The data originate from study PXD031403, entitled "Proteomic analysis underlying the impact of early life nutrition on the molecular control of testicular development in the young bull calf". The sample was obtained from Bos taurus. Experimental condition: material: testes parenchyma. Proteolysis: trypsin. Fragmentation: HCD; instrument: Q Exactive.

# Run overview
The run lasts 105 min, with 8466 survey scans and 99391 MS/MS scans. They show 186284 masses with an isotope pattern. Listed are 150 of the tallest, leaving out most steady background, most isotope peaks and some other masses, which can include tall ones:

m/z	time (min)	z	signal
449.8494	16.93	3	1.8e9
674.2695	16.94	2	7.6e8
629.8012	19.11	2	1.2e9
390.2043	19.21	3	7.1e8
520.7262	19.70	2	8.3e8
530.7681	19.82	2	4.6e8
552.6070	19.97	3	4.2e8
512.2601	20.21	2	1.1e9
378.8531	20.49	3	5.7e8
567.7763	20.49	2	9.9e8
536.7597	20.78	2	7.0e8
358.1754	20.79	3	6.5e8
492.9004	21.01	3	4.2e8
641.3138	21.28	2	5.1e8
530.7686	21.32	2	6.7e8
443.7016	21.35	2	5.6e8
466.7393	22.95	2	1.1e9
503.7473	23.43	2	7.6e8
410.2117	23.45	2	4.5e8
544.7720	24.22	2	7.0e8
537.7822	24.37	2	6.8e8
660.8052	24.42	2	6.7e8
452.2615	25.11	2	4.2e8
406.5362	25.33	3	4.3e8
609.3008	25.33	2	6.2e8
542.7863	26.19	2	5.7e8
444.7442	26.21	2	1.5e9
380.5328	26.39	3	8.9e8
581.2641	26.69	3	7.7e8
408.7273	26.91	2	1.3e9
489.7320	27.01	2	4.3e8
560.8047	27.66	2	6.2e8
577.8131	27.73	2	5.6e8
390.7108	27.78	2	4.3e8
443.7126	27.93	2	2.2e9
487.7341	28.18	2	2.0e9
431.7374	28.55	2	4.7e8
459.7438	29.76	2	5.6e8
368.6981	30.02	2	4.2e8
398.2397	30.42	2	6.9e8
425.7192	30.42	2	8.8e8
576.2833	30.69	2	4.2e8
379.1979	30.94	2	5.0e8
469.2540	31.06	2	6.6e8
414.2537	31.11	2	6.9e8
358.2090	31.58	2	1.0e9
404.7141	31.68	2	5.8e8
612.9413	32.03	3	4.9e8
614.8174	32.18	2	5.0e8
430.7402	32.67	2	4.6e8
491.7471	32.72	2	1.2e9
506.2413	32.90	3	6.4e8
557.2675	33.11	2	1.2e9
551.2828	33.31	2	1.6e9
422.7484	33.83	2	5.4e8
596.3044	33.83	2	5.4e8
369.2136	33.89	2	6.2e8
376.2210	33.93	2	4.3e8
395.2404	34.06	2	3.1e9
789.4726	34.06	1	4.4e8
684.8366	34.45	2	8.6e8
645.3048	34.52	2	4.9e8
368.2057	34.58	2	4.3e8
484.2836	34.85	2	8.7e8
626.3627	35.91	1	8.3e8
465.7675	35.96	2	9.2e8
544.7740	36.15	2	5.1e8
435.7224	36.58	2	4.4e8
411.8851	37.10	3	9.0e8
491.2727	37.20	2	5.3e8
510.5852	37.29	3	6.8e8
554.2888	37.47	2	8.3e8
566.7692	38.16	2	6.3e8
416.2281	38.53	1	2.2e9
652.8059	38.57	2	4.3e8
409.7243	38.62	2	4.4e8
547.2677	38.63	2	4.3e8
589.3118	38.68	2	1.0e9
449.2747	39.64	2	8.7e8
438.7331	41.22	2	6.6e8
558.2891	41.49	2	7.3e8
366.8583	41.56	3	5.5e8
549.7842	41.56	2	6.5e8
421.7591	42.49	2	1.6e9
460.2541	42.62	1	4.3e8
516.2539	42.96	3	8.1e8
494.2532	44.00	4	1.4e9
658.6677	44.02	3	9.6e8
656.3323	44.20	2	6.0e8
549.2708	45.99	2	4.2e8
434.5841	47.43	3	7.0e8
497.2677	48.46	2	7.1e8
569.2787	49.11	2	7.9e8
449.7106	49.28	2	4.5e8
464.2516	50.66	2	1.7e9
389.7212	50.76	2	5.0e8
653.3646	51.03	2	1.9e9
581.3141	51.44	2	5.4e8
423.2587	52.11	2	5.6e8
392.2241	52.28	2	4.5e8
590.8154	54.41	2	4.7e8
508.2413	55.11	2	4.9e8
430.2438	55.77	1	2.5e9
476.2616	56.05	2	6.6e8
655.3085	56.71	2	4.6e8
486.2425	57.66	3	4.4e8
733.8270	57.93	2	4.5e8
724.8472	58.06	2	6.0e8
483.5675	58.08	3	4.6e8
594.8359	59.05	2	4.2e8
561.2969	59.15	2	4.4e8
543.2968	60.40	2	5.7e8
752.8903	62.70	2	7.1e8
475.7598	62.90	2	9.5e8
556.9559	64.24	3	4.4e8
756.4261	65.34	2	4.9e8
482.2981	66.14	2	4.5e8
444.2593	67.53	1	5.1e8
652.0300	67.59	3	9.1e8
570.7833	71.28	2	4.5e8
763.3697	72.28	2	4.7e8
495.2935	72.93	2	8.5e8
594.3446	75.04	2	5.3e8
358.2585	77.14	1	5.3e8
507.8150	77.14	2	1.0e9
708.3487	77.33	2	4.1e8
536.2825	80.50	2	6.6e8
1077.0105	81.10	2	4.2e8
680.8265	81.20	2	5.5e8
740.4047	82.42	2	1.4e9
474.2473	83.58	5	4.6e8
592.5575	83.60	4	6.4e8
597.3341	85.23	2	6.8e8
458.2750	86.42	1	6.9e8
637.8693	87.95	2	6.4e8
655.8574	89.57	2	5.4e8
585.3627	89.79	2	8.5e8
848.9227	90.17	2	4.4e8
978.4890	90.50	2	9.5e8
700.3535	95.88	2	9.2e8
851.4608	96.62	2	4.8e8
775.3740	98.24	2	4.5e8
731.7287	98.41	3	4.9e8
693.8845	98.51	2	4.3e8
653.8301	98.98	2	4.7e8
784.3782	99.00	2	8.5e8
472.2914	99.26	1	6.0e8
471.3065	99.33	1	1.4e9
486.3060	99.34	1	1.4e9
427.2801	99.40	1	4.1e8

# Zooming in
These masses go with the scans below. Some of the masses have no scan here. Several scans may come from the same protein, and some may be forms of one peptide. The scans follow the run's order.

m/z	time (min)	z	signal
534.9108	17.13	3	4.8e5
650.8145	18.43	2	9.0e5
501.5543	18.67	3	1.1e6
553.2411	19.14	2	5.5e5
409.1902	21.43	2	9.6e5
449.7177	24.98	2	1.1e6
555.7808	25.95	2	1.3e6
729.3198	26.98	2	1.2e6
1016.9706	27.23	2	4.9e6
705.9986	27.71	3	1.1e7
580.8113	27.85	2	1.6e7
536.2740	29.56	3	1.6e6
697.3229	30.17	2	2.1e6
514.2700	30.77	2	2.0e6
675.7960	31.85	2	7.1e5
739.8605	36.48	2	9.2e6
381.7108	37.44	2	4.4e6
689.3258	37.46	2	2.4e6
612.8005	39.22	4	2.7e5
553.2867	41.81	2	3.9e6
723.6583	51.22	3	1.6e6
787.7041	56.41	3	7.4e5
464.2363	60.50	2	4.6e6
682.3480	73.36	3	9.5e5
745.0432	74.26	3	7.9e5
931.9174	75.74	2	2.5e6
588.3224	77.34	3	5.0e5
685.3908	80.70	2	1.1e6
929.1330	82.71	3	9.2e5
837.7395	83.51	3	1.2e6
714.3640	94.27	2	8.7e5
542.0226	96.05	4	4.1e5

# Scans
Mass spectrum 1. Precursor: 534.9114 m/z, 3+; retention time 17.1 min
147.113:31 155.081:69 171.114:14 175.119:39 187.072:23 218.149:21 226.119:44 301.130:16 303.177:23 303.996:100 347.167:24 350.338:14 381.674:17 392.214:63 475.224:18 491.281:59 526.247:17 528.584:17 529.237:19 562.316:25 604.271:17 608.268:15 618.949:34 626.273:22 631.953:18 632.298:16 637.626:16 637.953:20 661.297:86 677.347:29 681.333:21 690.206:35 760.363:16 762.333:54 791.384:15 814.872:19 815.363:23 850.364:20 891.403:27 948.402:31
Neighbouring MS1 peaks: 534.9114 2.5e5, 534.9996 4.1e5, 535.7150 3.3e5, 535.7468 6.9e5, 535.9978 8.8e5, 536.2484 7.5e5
What each peak is:
- y1, 147.113
- y2, 218.149
- y4, 392.214
- y5, 491.281
- parent-NH3 3+, 529.237
- y6, 562.316
- b5-H2O, 608.268
- b5, 626.273
- y7, 677.347
- y8, 791.384
First choice: LC[Carbamidomethyl]HSQGENDAVSSAK
Match probability: 99%

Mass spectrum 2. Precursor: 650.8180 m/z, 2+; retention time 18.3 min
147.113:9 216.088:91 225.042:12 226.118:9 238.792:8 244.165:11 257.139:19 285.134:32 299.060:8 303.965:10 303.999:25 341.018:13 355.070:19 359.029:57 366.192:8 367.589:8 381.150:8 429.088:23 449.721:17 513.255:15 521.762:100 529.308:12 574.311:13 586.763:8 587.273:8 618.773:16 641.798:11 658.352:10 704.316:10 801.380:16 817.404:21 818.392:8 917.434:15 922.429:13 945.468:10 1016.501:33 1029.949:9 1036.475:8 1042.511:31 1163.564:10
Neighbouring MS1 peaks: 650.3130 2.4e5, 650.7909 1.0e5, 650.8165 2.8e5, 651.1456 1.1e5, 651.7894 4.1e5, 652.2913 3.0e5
What each peak is:
- y1, 147.113
- a2, 257.139
- b2, 285.134
- b3-H2O, 366.192
- y4, 529.308
- y5, 658.352
- y8, 917.434
- y9, 1016.501
- y10, 1163.564
First choice: HFVSGDEPREK
Match probability: 99%

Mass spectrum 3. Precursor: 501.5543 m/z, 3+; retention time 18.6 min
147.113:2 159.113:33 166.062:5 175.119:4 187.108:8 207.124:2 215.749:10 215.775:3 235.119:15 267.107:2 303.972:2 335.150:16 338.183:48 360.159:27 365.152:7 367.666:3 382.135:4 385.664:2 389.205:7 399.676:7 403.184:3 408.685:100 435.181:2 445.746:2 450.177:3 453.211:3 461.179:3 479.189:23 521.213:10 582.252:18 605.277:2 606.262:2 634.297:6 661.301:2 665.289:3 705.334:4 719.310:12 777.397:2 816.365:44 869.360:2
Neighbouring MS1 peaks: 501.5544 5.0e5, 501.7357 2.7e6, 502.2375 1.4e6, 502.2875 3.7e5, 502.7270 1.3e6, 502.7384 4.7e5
What each peak is:
- y1, 175.119
- int. HE, 267.107
- y2, 335.150
- y7-NH3 2+, 408.685
- b7 2+, 435.181
- y3, 450.177
- y4, 521.213
- y10-H2O 2+, 605.277
- b5-CH4SO, 606.262
- y5, 634.297
- y6, 705.334
- y7-NH3, 816.365
- b7, 869.360
First choice: M[Oxidation]QQHEQALADC[Carbamidomethyl]R
Match probability: 99%
Probably mixed in: SVPHEDYR (2+), giving b2 187.108, y2 338.183, y3 453.211, y4 582.252, b6 665.289, y5 719.310

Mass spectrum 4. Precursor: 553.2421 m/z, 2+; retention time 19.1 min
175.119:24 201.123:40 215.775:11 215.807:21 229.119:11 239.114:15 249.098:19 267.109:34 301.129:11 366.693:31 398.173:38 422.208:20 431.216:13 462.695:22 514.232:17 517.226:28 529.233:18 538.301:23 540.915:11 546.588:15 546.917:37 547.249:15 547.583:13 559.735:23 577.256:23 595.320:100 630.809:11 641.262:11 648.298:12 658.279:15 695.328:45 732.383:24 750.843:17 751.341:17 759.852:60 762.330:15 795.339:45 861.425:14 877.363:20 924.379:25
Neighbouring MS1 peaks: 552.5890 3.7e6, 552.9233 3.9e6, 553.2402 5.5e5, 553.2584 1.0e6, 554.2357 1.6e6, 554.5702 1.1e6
What each peak is:
- y1, 175.119
- a2, 201.123
- b2, 229.119
- b5, 529.233
- y5, 577.256
- y6, 648.298
- y7, 762.330
- y8, 877.363
First choice: DLDNAGESER
Match probability: 99%

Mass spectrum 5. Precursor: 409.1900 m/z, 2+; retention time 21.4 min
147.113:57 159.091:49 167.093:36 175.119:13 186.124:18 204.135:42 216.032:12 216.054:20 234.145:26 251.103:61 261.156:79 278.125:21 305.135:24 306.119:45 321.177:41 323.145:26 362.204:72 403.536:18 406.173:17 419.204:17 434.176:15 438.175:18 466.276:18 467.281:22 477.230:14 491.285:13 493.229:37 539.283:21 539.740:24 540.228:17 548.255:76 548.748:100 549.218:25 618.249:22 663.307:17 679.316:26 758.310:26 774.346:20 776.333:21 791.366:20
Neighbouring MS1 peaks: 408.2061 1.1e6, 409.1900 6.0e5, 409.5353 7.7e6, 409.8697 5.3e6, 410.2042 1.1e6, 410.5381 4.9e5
What each peak is:
- y1, 147.113
- a2, 251.103
- y5, 539.283
First choice: DYGYATK
Match probability: 90%

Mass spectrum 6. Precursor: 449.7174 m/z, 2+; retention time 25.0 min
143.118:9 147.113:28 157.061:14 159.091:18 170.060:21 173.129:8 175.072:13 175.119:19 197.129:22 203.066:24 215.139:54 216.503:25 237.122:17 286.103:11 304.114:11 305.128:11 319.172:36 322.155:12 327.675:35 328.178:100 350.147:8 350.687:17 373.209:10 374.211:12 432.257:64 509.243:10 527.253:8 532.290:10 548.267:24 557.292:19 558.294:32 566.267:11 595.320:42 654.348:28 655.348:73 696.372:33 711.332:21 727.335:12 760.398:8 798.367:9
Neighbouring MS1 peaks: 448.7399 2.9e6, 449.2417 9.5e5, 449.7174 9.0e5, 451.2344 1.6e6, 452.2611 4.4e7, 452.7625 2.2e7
What each peak is:
- a2, 175.072
- y1, 175.119
- b2, 203.066
- b3-H2O, 286.103
- b3, 304.114
- y3, 319.172
- y4, 432.257
- y5, 595.320
- y6, 696.372
First choice: SDTYLSGR
Match probability: 99%

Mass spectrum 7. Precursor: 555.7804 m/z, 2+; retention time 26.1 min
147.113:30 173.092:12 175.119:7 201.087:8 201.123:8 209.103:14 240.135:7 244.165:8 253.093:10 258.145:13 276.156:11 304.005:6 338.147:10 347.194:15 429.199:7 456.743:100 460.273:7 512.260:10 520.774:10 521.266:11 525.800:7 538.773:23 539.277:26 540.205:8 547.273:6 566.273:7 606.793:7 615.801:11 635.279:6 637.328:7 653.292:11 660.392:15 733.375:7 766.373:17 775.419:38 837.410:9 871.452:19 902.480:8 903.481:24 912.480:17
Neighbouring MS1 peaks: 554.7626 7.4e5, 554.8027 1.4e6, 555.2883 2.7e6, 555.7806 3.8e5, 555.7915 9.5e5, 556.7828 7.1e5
What each peak is: none made
First choice: no confident match

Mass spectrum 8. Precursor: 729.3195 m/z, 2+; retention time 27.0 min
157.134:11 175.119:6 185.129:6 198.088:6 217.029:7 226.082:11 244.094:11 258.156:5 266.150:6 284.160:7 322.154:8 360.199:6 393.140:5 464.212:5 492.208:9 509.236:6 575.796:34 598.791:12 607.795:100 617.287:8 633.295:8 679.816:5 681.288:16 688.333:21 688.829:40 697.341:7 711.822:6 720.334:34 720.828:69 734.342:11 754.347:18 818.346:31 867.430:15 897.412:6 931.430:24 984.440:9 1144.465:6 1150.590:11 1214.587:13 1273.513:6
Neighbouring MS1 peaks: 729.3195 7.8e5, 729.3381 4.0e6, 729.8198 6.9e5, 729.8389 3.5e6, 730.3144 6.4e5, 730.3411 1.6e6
What each peak is:
- a2, 157.134
- y1, 175.119
- b2, 185.129
- y3, 360.199
- y6, 633.295
- y7, 734.342
- y8, 897.412
- y9, 984.440
- y10, 1144.465
- y11, 1273.513
First choice: AIEC[Carbamidomethyl]SYTSADGQR
Match probability: 90%
Probably mixed in: QDPSVLHTEEM[Oxidation]R (2+), giving b2 244.094, y2 322.154, y5 681.288, y6 818.346, y7 931.430, y10 1214.587

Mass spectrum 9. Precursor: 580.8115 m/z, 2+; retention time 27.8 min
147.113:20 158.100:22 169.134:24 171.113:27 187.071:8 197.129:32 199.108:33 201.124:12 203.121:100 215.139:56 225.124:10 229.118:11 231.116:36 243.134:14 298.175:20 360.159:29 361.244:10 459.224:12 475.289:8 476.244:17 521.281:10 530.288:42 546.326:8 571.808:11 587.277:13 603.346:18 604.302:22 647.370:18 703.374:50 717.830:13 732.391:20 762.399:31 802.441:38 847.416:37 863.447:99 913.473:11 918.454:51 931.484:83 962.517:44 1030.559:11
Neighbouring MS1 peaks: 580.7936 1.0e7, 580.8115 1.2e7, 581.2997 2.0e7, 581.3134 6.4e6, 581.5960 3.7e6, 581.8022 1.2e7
What each peak is:
- y1, 147.113
- a2, 171.113
- b2, 199.108
- b3, 298.175
- y5, 475.289
- y11-H2O 2+, 521.281
- y11 2+, 530.288
- y6, 546.326
- parent-H2O 2+, 571.808
- y7, 647.370
- y8, 762.399
- y9, 863.447
- y10, 962.517
First choice: TPVTDTATGAVK
Match probability: 99%
Probably mixed in: MVEVVQNQSK (2+), giving b2 231.116, b3 360.159, y4 476.244, y5 604.302, y6 703.374, y7 802.441, y8 931.484, y9 1030.559

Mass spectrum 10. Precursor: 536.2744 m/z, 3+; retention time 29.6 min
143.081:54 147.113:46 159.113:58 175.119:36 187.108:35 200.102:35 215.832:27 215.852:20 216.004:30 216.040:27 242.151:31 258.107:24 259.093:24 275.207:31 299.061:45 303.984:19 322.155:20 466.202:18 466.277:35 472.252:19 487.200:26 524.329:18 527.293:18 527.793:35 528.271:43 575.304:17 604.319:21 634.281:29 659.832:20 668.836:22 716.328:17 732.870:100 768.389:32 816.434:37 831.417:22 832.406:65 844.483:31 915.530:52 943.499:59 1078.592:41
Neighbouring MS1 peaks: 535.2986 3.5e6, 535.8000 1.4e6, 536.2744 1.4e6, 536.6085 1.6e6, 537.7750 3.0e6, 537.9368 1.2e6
What each peak is:
- b2, 143.081
- y1, 147.113
- b3, 200.102
- int. GAE, 258.107
- y2, 275.207
- y10 2+, 604.319
- y11-H2O 2+, 659.832
- y11 2+, 668.836
- y13 2+, 732.870
- y14 2+, 768.389
- y7, 844.483
- y8, 915.530
- y9, 1078.592
First choice: AAGAEEYAQQDVVKK
Match probability: 99%

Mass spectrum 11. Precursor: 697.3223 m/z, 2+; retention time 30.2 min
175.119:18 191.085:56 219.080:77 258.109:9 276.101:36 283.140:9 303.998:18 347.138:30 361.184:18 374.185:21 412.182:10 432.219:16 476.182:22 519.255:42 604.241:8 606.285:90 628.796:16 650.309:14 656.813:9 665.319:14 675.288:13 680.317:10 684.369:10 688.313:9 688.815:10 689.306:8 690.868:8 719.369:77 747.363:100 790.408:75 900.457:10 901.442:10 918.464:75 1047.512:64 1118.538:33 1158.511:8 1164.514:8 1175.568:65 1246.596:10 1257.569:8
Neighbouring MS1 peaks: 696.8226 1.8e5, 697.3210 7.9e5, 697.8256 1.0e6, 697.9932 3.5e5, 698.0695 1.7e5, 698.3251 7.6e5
What each peak is:
- y1, 175.119
- a2, 191.085
- b2, 219.080
- int. EQ, 258.109
- b3, 276.101
- b4-CH4SO, 283.140
- b4, 347.138
- y3, 361.184
- b5-CH4SO, 412.182
- y4, 432.219
- b5, 476.182
- y5, 519.255
- b6, 604.241
- y6, 606.285
- parent-H2O 2+, 688.313
- parent-NH3 2+, 688.815
- y7, 719.369
- y8, 790.408
- y9-H2O, 900.457
- y9-NH3, 901.442
- y9, 918.464
- y10, 1047.512
- y11, 1118.538
- y12, 1175.568
- y13, 1246.596
First choice: M[Oxidation]AGAEQALSSAGER
Match probability: 99%

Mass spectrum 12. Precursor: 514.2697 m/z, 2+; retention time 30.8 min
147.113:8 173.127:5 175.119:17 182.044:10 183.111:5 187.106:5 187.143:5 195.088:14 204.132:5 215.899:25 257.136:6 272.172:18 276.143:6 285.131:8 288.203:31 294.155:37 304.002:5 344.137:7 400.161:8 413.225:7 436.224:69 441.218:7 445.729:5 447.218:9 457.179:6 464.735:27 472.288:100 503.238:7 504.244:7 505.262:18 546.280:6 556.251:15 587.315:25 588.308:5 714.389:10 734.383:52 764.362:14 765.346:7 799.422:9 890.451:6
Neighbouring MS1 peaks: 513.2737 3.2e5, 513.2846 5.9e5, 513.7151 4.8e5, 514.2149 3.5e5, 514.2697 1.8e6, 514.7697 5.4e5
What each peak is:
- y1, 175.119
- int. GH, 195.088
- b3-H2O, 276.143
- b3, 294.155
- int. HFD, 400.161
- y7 2+, 436.224
- int. GHFD, 457.179
- y8 2+, 464.735
- y4, 472.288
- parent-H2O 2+, 505.262
- b5, 556.251
- y5, 587.315
- y6, 734.383
First choice: VGHFDPVTR
Match probability: 99%

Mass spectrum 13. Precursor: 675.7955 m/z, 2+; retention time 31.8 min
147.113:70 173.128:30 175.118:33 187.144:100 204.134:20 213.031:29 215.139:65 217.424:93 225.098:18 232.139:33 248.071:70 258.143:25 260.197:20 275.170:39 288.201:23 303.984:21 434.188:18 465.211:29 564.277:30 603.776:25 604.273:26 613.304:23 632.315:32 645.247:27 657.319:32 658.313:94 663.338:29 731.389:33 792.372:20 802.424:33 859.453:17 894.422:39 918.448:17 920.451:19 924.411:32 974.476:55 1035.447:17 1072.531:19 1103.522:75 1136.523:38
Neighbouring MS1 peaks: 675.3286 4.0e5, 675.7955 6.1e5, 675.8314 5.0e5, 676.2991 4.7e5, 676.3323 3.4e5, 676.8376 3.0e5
What each peak is:
- y1, 147.113
- b2, 248.071
- y2, 260.197
- y5, 632.315
- y6, 731.389
- y7, 802.424
- y9, 974.476
- y10, 1103.522
First choice: SC[Carbamidomethyl]EGDAVQEDLK
Match probability: 99%

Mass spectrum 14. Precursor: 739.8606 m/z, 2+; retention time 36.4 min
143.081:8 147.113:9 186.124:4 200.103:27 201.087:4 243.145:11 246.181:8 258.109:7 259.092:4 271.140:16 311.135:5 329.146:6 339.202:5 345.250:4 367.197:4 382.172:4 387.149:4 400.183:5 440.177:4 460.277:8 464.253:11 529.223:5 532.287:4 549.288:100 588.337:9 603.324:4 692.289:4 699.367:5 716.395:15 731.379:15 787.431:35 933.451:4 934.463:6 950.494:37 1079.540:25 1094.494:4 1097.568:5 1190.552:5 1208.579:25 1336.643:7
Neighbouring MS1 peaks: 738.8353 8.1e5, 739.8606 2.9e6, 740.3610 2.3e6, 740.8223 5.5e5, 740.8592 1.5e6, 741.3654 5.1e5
Compared with scan 10, this peptide measures about 128.09 Da lighter. Recurring here: that scan's b2, b3 and y1. Moved by the same mass: that scan's y7 to 716.395 (y6 here), y8 to 787.431 (y7 here), y9 to 950.494 (y8 here).
What each peak is:
- b2, 143.081
- y1, 147.113
- b3, 200.103
- int. AE, 201.087
- a4, 243.145
- y2, 246.181
- int. GAE, 258.109
- int. EE, 259.092
- b4, 271.140
- int. AGAE, 329.146
- y3, 345.250
- b5-H2O, 382.172
- int. GAEE, 387.149
- b5, 400.183
- y4, 460.277
- b6, 529.223
- y5, 588.337
- b7, 692.289
- y6-NH3, 699.367
- y6, 716.395
- y7, 787.431
- y8, 950.494
- y9, 1079.540
- y10, 1208.579
- y12, 1336.643
First choice: AAGAEEYAQQDVVK
Match probability: 99%

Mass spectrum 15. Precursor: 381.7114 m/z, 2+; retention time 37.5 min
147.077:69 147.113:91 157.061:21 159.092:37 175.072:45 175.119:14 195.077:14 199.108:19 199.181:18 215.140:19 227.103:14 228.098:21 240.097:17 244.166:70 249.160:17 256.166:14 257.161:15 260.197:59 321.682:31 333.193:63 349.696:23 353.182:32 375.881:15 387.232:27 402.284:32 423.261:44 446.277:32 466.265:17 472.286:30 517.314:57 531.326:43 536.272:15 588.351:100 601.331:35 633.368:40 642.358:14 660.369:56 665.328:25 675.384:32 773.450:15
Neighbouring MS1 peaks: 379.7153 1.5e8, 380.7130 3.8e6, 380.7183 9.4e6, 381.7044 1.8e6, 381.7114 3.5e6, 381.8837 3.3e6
What each peak is:
- a2, 147.077
- y1, 147.113
- b2-H2O, 157.061
- immonium W, 159.092
- b2, 175.072
- b3-H2O, 228.098
- int. AAL, 256.166
- y2, 333.193
- y3, 446.277
- y4, 517.314
- y5, 588.351
- y6, 675.384
First choice: SSAALWK
Match probability: 99%

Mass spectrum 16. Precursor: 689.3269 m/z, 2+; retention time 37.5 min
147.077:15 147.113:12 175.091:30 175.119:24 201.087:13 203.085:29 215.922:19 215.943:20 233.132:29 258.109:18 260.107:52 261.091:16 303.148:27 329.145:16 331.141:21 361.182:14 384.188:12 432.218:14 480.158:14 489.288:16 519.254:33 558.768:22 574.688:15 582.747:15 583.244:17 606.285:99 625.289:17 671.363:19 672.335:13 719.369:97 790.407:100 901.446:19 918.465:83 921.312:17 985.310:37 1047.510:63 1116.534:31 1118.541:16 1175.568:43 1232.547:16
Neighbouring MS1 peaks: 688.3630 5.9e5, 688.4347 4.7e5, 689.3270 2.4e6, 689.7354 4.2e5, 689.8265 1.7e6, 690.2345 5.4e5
Compared with scan 11, this peptide measures about 15.99 Da lighter. Recurring here: scan 11's y5, y6, y7, y8, y9, y10, y11 and y12. Moved by the same mass: scan 11's b2 to 203.085, b3 to 260.107, b4 to 331.141.
What each peak is:
- a2, 175.091
- y1, 175.119
- int. AE, 201.087
- b2, 203.085
- int. EQ, 258.109
- b3, 260.107
- a4, 303.148
- int. AEQ, 329.145
- b4, 331.141
- y3, 361.182
- y4, 432.218
- y5, 519.254
- y6, 606.285
- y7, 719.369
- y8, 790.407
- y9-NH3, 901.446
- y9, 918.465
- y10, 1047.510
- y11, 1118.541
- y12, 1175.568
First choice: MAGAEQALSSAGER
Match probability: 99%

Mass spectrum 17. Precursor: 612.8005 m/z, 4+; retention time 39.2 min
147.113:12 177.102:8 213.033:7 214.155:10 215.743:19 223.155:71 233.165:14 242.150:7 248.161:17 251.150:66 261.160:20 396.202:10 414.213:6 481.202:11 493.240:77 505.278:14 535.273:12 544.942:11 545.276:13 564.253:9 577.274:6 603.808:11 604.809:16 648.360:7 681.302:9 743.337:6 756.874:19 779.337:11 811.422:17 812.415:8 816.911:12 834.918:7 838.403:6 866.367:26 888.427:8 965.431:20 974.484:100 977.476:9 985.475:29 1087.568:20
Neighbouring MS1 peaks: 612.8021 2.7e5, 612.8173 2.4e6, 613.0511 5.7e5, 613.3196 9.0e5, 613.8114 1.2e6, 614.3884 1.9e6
What each peak is: none made
First choice: unassigned

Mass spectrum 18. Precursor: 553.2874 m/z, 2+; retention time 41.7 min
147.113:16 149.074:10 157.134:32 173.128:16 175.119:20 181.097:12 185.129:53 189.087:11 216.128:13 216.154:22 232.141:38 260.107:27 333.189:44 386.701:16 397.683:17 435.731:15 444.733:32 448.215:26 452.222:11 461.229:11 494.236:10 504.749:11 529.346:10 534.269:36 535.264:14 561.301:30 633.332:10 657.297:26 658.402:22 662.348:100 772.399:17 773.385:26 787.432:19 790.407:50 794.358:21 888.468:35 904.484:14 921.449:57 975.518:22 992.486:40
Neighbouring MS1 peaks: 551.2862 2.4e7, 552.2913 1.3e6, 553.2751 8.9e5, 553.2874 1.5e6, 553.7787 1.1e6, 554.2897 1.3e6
What each peak is:
- a2, 157.134
- y1, 175.119
- b2, 185.129
- y2, 232.141
- int. MQ, 260.107
- y3, 333.189
- y7-H2O 2+, 386.701
- y4, 448.215
- y8-H2O 2+, 452.222
- y8 2+, 461.229
- y5, 561.301
- y6, 662.348
- y7-H2O, 772.399
- b7, 773.385
- y7, 790.407
- y8, 921.449
- y9, 992.486
First choice: IAMQTLDTGR
Match probability: 99%

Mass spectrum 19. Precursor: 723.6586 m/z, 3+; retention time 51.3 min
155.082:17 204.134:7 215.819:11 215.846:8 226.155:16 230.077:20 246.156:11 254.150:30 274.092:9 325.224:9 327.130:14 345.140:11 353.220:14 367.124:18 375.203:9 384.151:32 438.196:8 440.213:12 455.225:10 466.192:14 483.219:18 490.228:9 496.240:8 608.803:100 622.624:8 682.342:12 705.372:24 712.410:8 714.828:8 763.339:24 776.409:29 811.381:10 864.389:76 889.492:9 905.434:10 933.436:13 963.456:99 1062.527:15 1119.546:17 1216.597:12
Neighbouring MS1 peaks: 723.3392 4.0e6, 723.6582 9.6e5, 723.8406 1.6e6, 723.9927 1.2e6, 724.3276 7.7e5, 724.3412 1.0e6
What each peak is:
- y2, 204.134
- y4, 496.240
- y17 3+, 622.624
- y6, 682.342
- y7, 811.381
- y17 2+, 933.436
First choice: ESSPFISHGEADTESVYEGK
Match probability: 90%

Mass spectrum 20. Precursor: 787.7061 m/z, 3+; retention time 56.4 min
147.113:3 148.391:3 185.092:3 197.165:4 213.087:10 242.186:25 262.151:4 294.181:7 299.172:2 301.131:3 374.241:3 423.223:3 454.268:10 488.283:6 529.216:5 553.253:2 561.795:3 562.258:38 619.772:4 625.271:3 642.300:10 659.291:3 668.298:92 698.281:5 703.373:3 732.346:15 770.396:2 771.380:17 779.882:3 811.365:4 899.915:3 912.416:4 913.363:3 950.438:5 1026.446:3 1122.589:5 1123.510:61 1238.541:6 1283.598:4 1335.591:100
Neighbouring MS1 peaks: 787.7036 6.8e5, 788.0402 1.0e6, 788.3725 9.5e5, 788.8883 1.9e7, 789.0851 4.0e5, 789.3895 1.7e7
What each peak is:
- y2, 262.151
- b3, 299.172
- y16 2+, 899.915
- y17 2+, 950.438
First choice: LANYTNLSQGVVEHEEAEDSR
Match probability: 60%
Other contenders: anything else, 40%

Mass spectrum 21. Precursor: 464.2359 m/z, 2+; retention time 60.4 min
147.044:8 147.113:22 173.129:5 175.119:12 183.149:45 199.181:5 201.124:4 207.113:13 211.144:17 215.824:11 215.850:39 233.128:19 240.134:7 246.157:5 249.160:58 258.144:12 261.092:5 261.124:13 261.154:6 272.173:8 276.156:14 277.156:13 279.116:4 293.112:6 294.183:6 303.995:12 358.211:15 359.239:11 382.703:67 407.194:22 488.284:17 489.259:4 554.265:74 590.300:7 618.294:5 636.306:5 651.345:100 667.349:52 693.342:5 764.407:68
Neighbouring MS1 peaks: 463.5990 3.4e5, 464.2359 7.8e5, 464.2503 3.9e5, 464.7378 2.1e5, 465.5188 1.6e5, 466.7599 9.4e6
What each peak is:
- y1, 147.113
- int. PI-CO, 183.149
- int. PI, 211.144
- a2, 233.128
- y2-H2O, 258.144
- int. ME, 261.092
- b2, 261.124
- y2, 276.156
- int. FM, 279.116
- int. PIF, 358.211
- y6 2+, 382.703
- y3, 407.194
- y4, 554.265
- int. PIFME, 618.294
- y5, 667.349
- y6, 764.407
First choice: YPIFMEK
Match probability: 99%

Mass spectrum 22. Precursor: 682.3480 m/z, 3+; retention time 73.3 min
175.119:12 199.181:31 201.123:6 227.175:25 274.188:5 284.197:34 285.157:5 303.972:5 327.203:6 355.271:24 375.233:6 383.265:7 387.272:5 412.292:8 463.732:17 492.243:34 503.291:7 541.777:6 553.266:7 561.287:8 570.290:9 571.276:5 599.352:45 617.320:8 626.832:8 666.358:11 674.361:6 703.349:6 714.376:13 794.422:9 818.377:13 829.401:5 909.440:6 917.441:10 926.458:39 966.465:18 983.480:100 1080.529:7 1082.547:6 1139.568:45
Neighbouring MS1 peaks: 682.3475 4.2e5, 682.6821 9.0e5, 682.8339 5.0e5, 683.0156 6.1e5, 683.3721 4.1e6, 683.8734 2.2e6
What each peak is:
- y1, 175.119
- y2, 274.188
- y3, 375.233
- y4, 503.291
- b5-H2O, 553.266
- b5, 571.276
- y11 2+, 617.320
- y5, 666.358
- y6, 794.422
- y7, 909.440
- y8, 966.465
First choice: EAEQLLQGPLGDQYQTVR
Match probability: 90%

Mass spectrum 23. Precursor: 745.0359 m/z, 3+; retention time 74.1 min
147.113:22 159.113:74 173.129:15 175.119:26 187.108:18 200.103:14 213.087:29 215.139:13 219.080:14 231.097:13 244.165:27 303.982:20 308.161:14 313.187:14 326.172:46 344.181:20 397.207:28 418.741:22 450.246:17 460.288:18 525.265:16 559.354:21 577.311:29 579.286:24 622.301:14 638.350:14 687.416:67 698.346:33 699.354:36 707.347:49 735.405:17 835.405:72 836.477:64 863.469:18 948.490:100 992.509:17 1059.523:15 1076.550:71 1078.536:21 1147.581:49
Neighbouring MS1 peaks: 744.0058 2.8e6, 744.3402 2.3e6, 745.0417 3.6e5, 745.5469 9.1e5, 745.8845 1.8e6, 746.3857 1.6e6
What each peak is:
- y1, 175.119
- y4, 460.288
- y5, 559.354
- y7, 687.416
First choice: STIPHAYATTDC[Carbamidomethyl]DLGAVLTAR
Match probability: 60%
Other contenders: anything else, 40%
Probably mixed in: ETLAQLQQEFQR (2+), giving b2 231.097, b3 344.181, y3 450.246, y4 579.286, y5 707.347, y6 835.405, y7 948.490, y8 1076.550, y9 1147.581

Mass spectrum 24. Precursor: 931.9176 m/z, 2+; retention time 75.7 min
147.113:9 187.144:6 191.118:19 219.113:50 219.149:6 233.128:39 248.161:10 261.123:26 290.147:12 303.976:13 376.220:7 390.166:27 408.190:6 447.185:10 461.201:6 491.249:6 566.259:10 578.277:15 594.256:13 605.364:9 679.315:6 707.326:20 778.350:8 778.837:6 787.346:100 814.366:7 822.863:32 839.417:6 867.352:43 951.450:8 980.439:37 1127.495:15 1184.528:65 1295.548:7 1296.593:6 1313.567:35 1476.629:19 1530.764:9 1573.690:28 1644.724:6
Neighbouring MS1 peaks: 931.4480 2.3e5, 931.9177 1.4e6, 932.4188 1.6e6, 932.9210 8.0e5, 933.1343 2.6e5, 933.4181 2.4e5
What each peak is:
- y1, 147.113
- a2, 191.118
- b2, 219.113
- int. PY-CO, 233.128
- y2, 248.161
- int. PY, 261.123
- b3, 290.147
- y3, 376.220
- int. PYE, 390.166
- int. PYEG, 447.185
- int. APYE, 461.201
- y4, 491.249
- y5, 578.277
- int. PYEGF, 594.256
- b6, 679.315
- y6, 707.326
- y13-H2O 2+, 778.350
- y13-NH3 2+, 778.837
- y13 2+, 787.346
- y14 2+, 822.863
- y7, 867.352
- y8, 980.439
- y9, 1127.495
- y10, 1184.528
- y11-H2O, 1295.548
- y11, 1313.567
- y12, 1476.629
- y13, 1573.690
- y14, 1644.724
First choice: FAAPYEGFIC[Carbamidomethyl]ESDQTK
Match probability: 99%

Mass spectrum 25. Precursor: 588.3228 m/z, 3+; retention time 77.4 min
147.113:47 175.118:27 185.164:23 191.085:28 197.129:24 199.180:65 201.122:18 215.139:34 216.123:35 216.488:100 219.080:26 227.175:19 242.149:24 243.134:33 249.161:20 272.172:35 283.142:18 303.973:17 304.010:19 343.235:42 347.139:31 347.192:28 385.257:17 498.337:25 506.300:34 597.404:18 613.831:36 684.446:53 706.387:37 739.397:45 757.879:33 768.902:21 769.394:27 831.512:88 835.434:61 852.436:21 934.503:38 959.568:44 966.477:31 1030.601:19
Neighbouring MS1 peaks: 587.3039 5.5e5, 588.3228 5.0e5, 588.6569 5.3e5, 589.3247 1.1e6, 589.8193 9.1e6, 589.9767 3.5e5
What each peak is:
- y1, 147.113
- a2, 199.180
- b2, 227.175
- y3, 343.235
- y4, 506.300
- y10 2+, 613.831
- y12 2+, 768.902
First choice: ILYFHENQLVYPVK
Match probability: 90%

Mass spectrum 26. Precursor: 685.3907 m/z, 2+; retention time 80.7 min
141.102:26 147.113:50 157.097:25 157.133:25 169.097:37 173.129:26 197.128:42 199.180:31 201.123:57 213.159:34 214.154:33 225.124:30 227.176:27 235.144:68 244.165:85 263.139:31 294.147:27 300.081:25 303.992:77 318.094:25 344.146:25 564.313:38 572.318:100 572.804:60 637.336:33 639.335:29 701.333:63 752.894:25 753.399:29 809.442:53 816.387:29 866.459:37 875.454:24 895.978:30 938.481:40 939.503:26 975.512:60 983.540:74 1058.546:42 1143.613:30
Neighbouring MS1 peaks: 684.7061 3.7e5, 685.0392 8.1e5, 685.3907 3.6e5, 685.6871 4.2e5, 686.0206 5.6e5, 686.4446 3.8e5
What each peak is:
- y1, 147.113
- a2, 199.180
- b2, 227.176
- y2, 244.165
- y9, 975.512
- y11, 1143.613
First choice: LLPAFDTPTGIPK
Match probability: 90%

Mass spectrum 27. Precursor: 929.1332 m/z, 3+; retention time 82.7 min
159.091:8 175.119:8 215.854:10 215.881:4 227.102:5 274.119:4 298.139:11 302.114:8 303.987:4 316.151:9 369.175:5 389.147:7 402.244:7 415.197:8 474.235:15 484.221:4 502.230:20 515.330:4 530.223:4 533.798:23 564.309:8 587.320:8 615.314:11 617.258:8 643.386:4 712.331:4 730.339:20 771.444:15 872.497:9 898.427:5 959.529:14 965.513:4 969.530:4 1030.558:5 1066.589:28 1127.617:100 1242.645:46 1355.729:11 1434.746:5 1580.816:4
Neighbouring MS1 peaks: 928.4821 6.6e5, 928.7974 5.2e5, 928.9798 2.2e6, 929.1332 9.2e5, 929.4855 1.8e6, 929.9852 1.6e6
What each peak is:
- y1, 175.119
- y4, 515.330
- y9 2+, 533.798
- y8, 969.530
- y9, 1066.589
- y13, 1434.746
First choice: EVLDYSTPTTNGAPEAAPPEDINLIR isolated at M+2
Match probability: 55%
Other contenders: anything else, 45%

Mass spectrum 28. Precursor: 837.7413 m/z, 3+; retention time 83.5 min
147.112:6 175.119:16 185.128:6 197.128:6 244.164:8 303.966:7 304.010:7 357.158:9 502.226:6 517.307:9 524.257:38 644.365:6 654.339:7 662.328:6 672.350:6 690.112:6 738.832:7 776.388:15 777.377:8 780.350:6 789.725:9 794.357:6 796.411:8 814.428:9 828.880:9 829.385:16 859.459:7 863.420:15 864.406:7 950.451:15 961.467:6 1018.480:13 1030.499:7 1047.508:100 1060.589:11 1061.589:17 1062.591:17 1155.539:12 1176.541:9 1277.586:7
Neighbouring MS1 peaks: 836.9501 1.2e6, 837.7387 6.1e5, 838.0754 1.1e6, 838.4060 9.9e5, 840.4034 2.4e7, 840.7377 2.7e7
What each peak is:
- y1, 175.119
- b2, 185.128
- a3, 244.164
- y5, 517.307
- y11 2+, 524.257
- b7-H2O, 654.339
- b7, 672.350
- y8, 776.388
- b9-H2O, 796.411
- b9, 814.428
- y9, 863.420
- y10, 950.451
- y20-H2O 2+, 1018.480
- y11, 1047.508
- y23-NH3 2+, 1155.539
- y12, 1176.541
- y13, 1277.586
First choice: LASGETIAAFC[Carbamidomethyl]LTEPSSGSDAASIR
Match probability: 90%

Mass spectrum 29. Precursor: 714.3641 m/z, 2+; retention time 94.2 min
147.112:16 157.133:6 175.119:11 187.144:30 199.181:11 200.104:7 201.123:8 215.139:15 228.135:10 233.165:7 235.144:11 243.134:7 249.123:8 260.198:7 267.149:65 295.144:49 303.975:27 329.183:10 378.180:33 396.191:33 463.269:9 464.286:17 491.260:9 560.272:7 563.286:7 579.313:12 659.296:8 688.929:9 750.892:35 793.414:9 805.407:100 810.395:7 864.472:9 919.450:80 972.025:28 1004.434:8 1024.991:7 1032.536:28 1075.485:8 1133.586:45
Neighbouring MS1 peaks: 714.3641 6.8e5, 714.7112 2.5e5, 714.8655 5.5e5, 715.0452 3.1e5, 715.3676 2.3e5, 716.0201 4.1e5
What each peak is:
- y1, 147.112
- int. TI-CO, 187.144
- int. TI, 215.139
- int. IN, 228.135
- int. FT, 249.123
- y2, 260.198
- a2, 267.149
- b2, 295.144
- int. TIN, 329.183
- b3-H2O, 378.180
- b3, 396.191
- y4, 464.286
- b4-H2O, 491.260
- y5, 579.313
- y7, 805.407
- y8, 919.450
- b9-NH3, 1004.434
- y9, 1032.536
- y10, 1133.586
First choice: FFTINPEDGFIK
Match probability: 99%

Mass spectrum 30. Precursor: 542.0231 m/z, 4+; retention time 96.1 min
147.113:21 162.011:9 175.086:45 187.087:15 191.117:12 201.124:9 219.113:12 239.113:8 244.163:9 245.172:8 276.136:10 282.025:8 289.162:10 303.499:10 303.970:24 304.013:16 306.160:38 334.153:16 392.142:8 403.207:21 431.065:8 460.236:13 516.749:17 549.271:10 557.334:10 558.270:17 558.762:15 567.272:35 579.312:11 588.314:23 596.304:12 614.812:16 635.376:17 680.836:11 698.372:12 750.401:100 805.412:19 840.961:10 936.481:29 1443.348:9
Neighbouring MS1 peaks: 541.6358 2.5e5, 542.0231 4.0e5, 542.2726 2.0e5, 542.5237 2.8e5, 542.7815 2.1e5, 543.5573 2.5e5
Against scan 29, this peptide measures about 737.35 Da heavier. The peaks in common include that scan's y1, y5 and y7.
What each peak is:
- y1, 147.113
- b2, 239.113
- y7 2+, 403.207
- y8 2+, 460.236
- b8 2+, 516.749
- b9-H2O 2+, 558.270
- b9-NH3 2+, 558.762
- b9 2+, 567.272
- y5, 579.312
- b10-H2O 2+, 614.812
- b11 2+, 680.836
- y7, 805.412
First choice: HTDLDRFFTINPEDGFIK
Match probability: 90%

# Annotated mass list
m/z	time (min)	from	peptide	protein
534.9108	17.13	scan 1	LC[Carbamidomethyl]HSQGENDAVSSAK	C20H5orf22
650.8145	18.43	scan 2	HFVSGDEPREK	CNP
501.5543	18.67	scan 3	M[Oxidation]QQHEQALADC[Carbamidomethyl]R	STUB1
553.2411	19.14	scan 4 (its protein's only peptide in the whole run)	DLDNAGESER	POLR1A (rests on one peptide)
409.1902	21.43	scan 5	DYGYATK	Rbmy (D3JUI7)
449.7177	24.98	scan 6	SDTYLSGR	Rbmy (D3JUI7)
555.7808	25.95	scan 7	unassigned	-
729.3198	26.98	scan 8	AIEC[Carbamidomethyl]SYTSADGQR	DHCR7
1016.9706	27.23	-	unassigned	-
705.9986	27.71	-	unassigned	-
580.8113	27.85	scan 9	TPVTDTATGAVK	ACADVL
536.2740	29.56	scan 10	AAGAEEYAQQDVVKK	CNP
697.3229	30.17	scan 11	M[Oxidation]AGAEQALSSAGER	LAMB2
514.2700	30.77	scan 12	VGHFDPVTR	STUB1
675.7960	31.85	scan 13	SC[Carbamidomethyl]EGDAVQEDLK	CARMIL1
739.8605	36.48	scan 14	AAGAEEYAQQDVVK	CNP
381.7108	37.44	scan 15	SSAALWK	CNP
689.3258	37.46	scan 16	MAGAEQALSSAGER	LAMB2
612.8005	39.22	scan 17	unassigned	-
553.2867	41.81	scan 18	IAMQTLDTGR	ACADS
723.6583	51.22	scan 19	ESSPFISHGEADTESVYEGK	SLC12A7
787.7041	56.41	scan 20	LANYTNLSQGVVEHEEAEDSR (uncertain)	SLC12A7, if the peptide is right
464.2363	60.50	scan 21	YPIFMEK	PSMD5
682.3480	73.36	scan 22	EAEQLLQGPLGDQYQTVR	LAMB2
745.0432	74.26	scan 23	STIPHAYATTDC[Carbamidomethyl]DLGAVLTAR (uncertain)	PDHX, if the peptide is right
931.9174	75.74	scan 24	FAAPYEGFIC[Carbamidomethyl]ESDQTK	CDH11
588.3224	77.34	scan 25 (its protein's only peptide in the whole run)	ILYFHENQLVYPVK	GTDC1 (rests on one peptide)
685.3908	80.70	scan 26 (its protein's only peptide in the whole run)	LLPAFDTPTGIPK	MAN1C1 (rests on one peptide)
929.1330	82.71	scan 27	EVLDYSTPTTNGAPEAAPPEDINLIR isolated at M+2 (uncertain)	SRPRA, if the peptide is right
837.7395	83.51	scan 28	LASGETIAAFC[Carbamidomethyl]LTEPSSGSDAASIR	ACADVL
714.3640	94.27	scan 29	FFTINPEDGFIK	CDH11
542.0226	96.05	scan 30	HTDLDRFFTINPEDGFIK	CDH11

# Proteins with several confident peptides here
- Scans 2, 10, 14 and 15: 4 peptides of 2',3'-cyclic-nucleotide 3'-phosphodiesterase (CNP, P06623). These scans cover residues 177-183, 204-214 and 241-255 of its 400 residues.
- Scans 3 and 12: 2 peptides of E3 ubiquitin-protein ligase CHIP (STUB1, E1B7G3). These scans cover residues 362-373 and 553-561 of its 592 residues.
- Scans 5 and 6: 2 peptides of Rbmy (D3JUI7). These scans cover residues 208-214 and 330-337 of its 387 residues.
- Scans 9 and 28: 2 peptides of Very long-chain specific acyl-CoA dehydrogenase, mitochondrial (ACADVL, P48818). These scans cover residues 205-229 and 265-276 of its 655 residues.
- Scans 11, 16 and 22: 2 peptides of Laminin subunit beta-2 (LAMB2, E1BDK6). These scans cover residues 1650-1663 and 1701-1718 of its 1802 residues.
- Scans 24, 29 and 30: 3 peptides of Cadherin 11 (CDH11, A2VDQ6). These scans cover residues 424-441 and 488-503 of its 796 residues.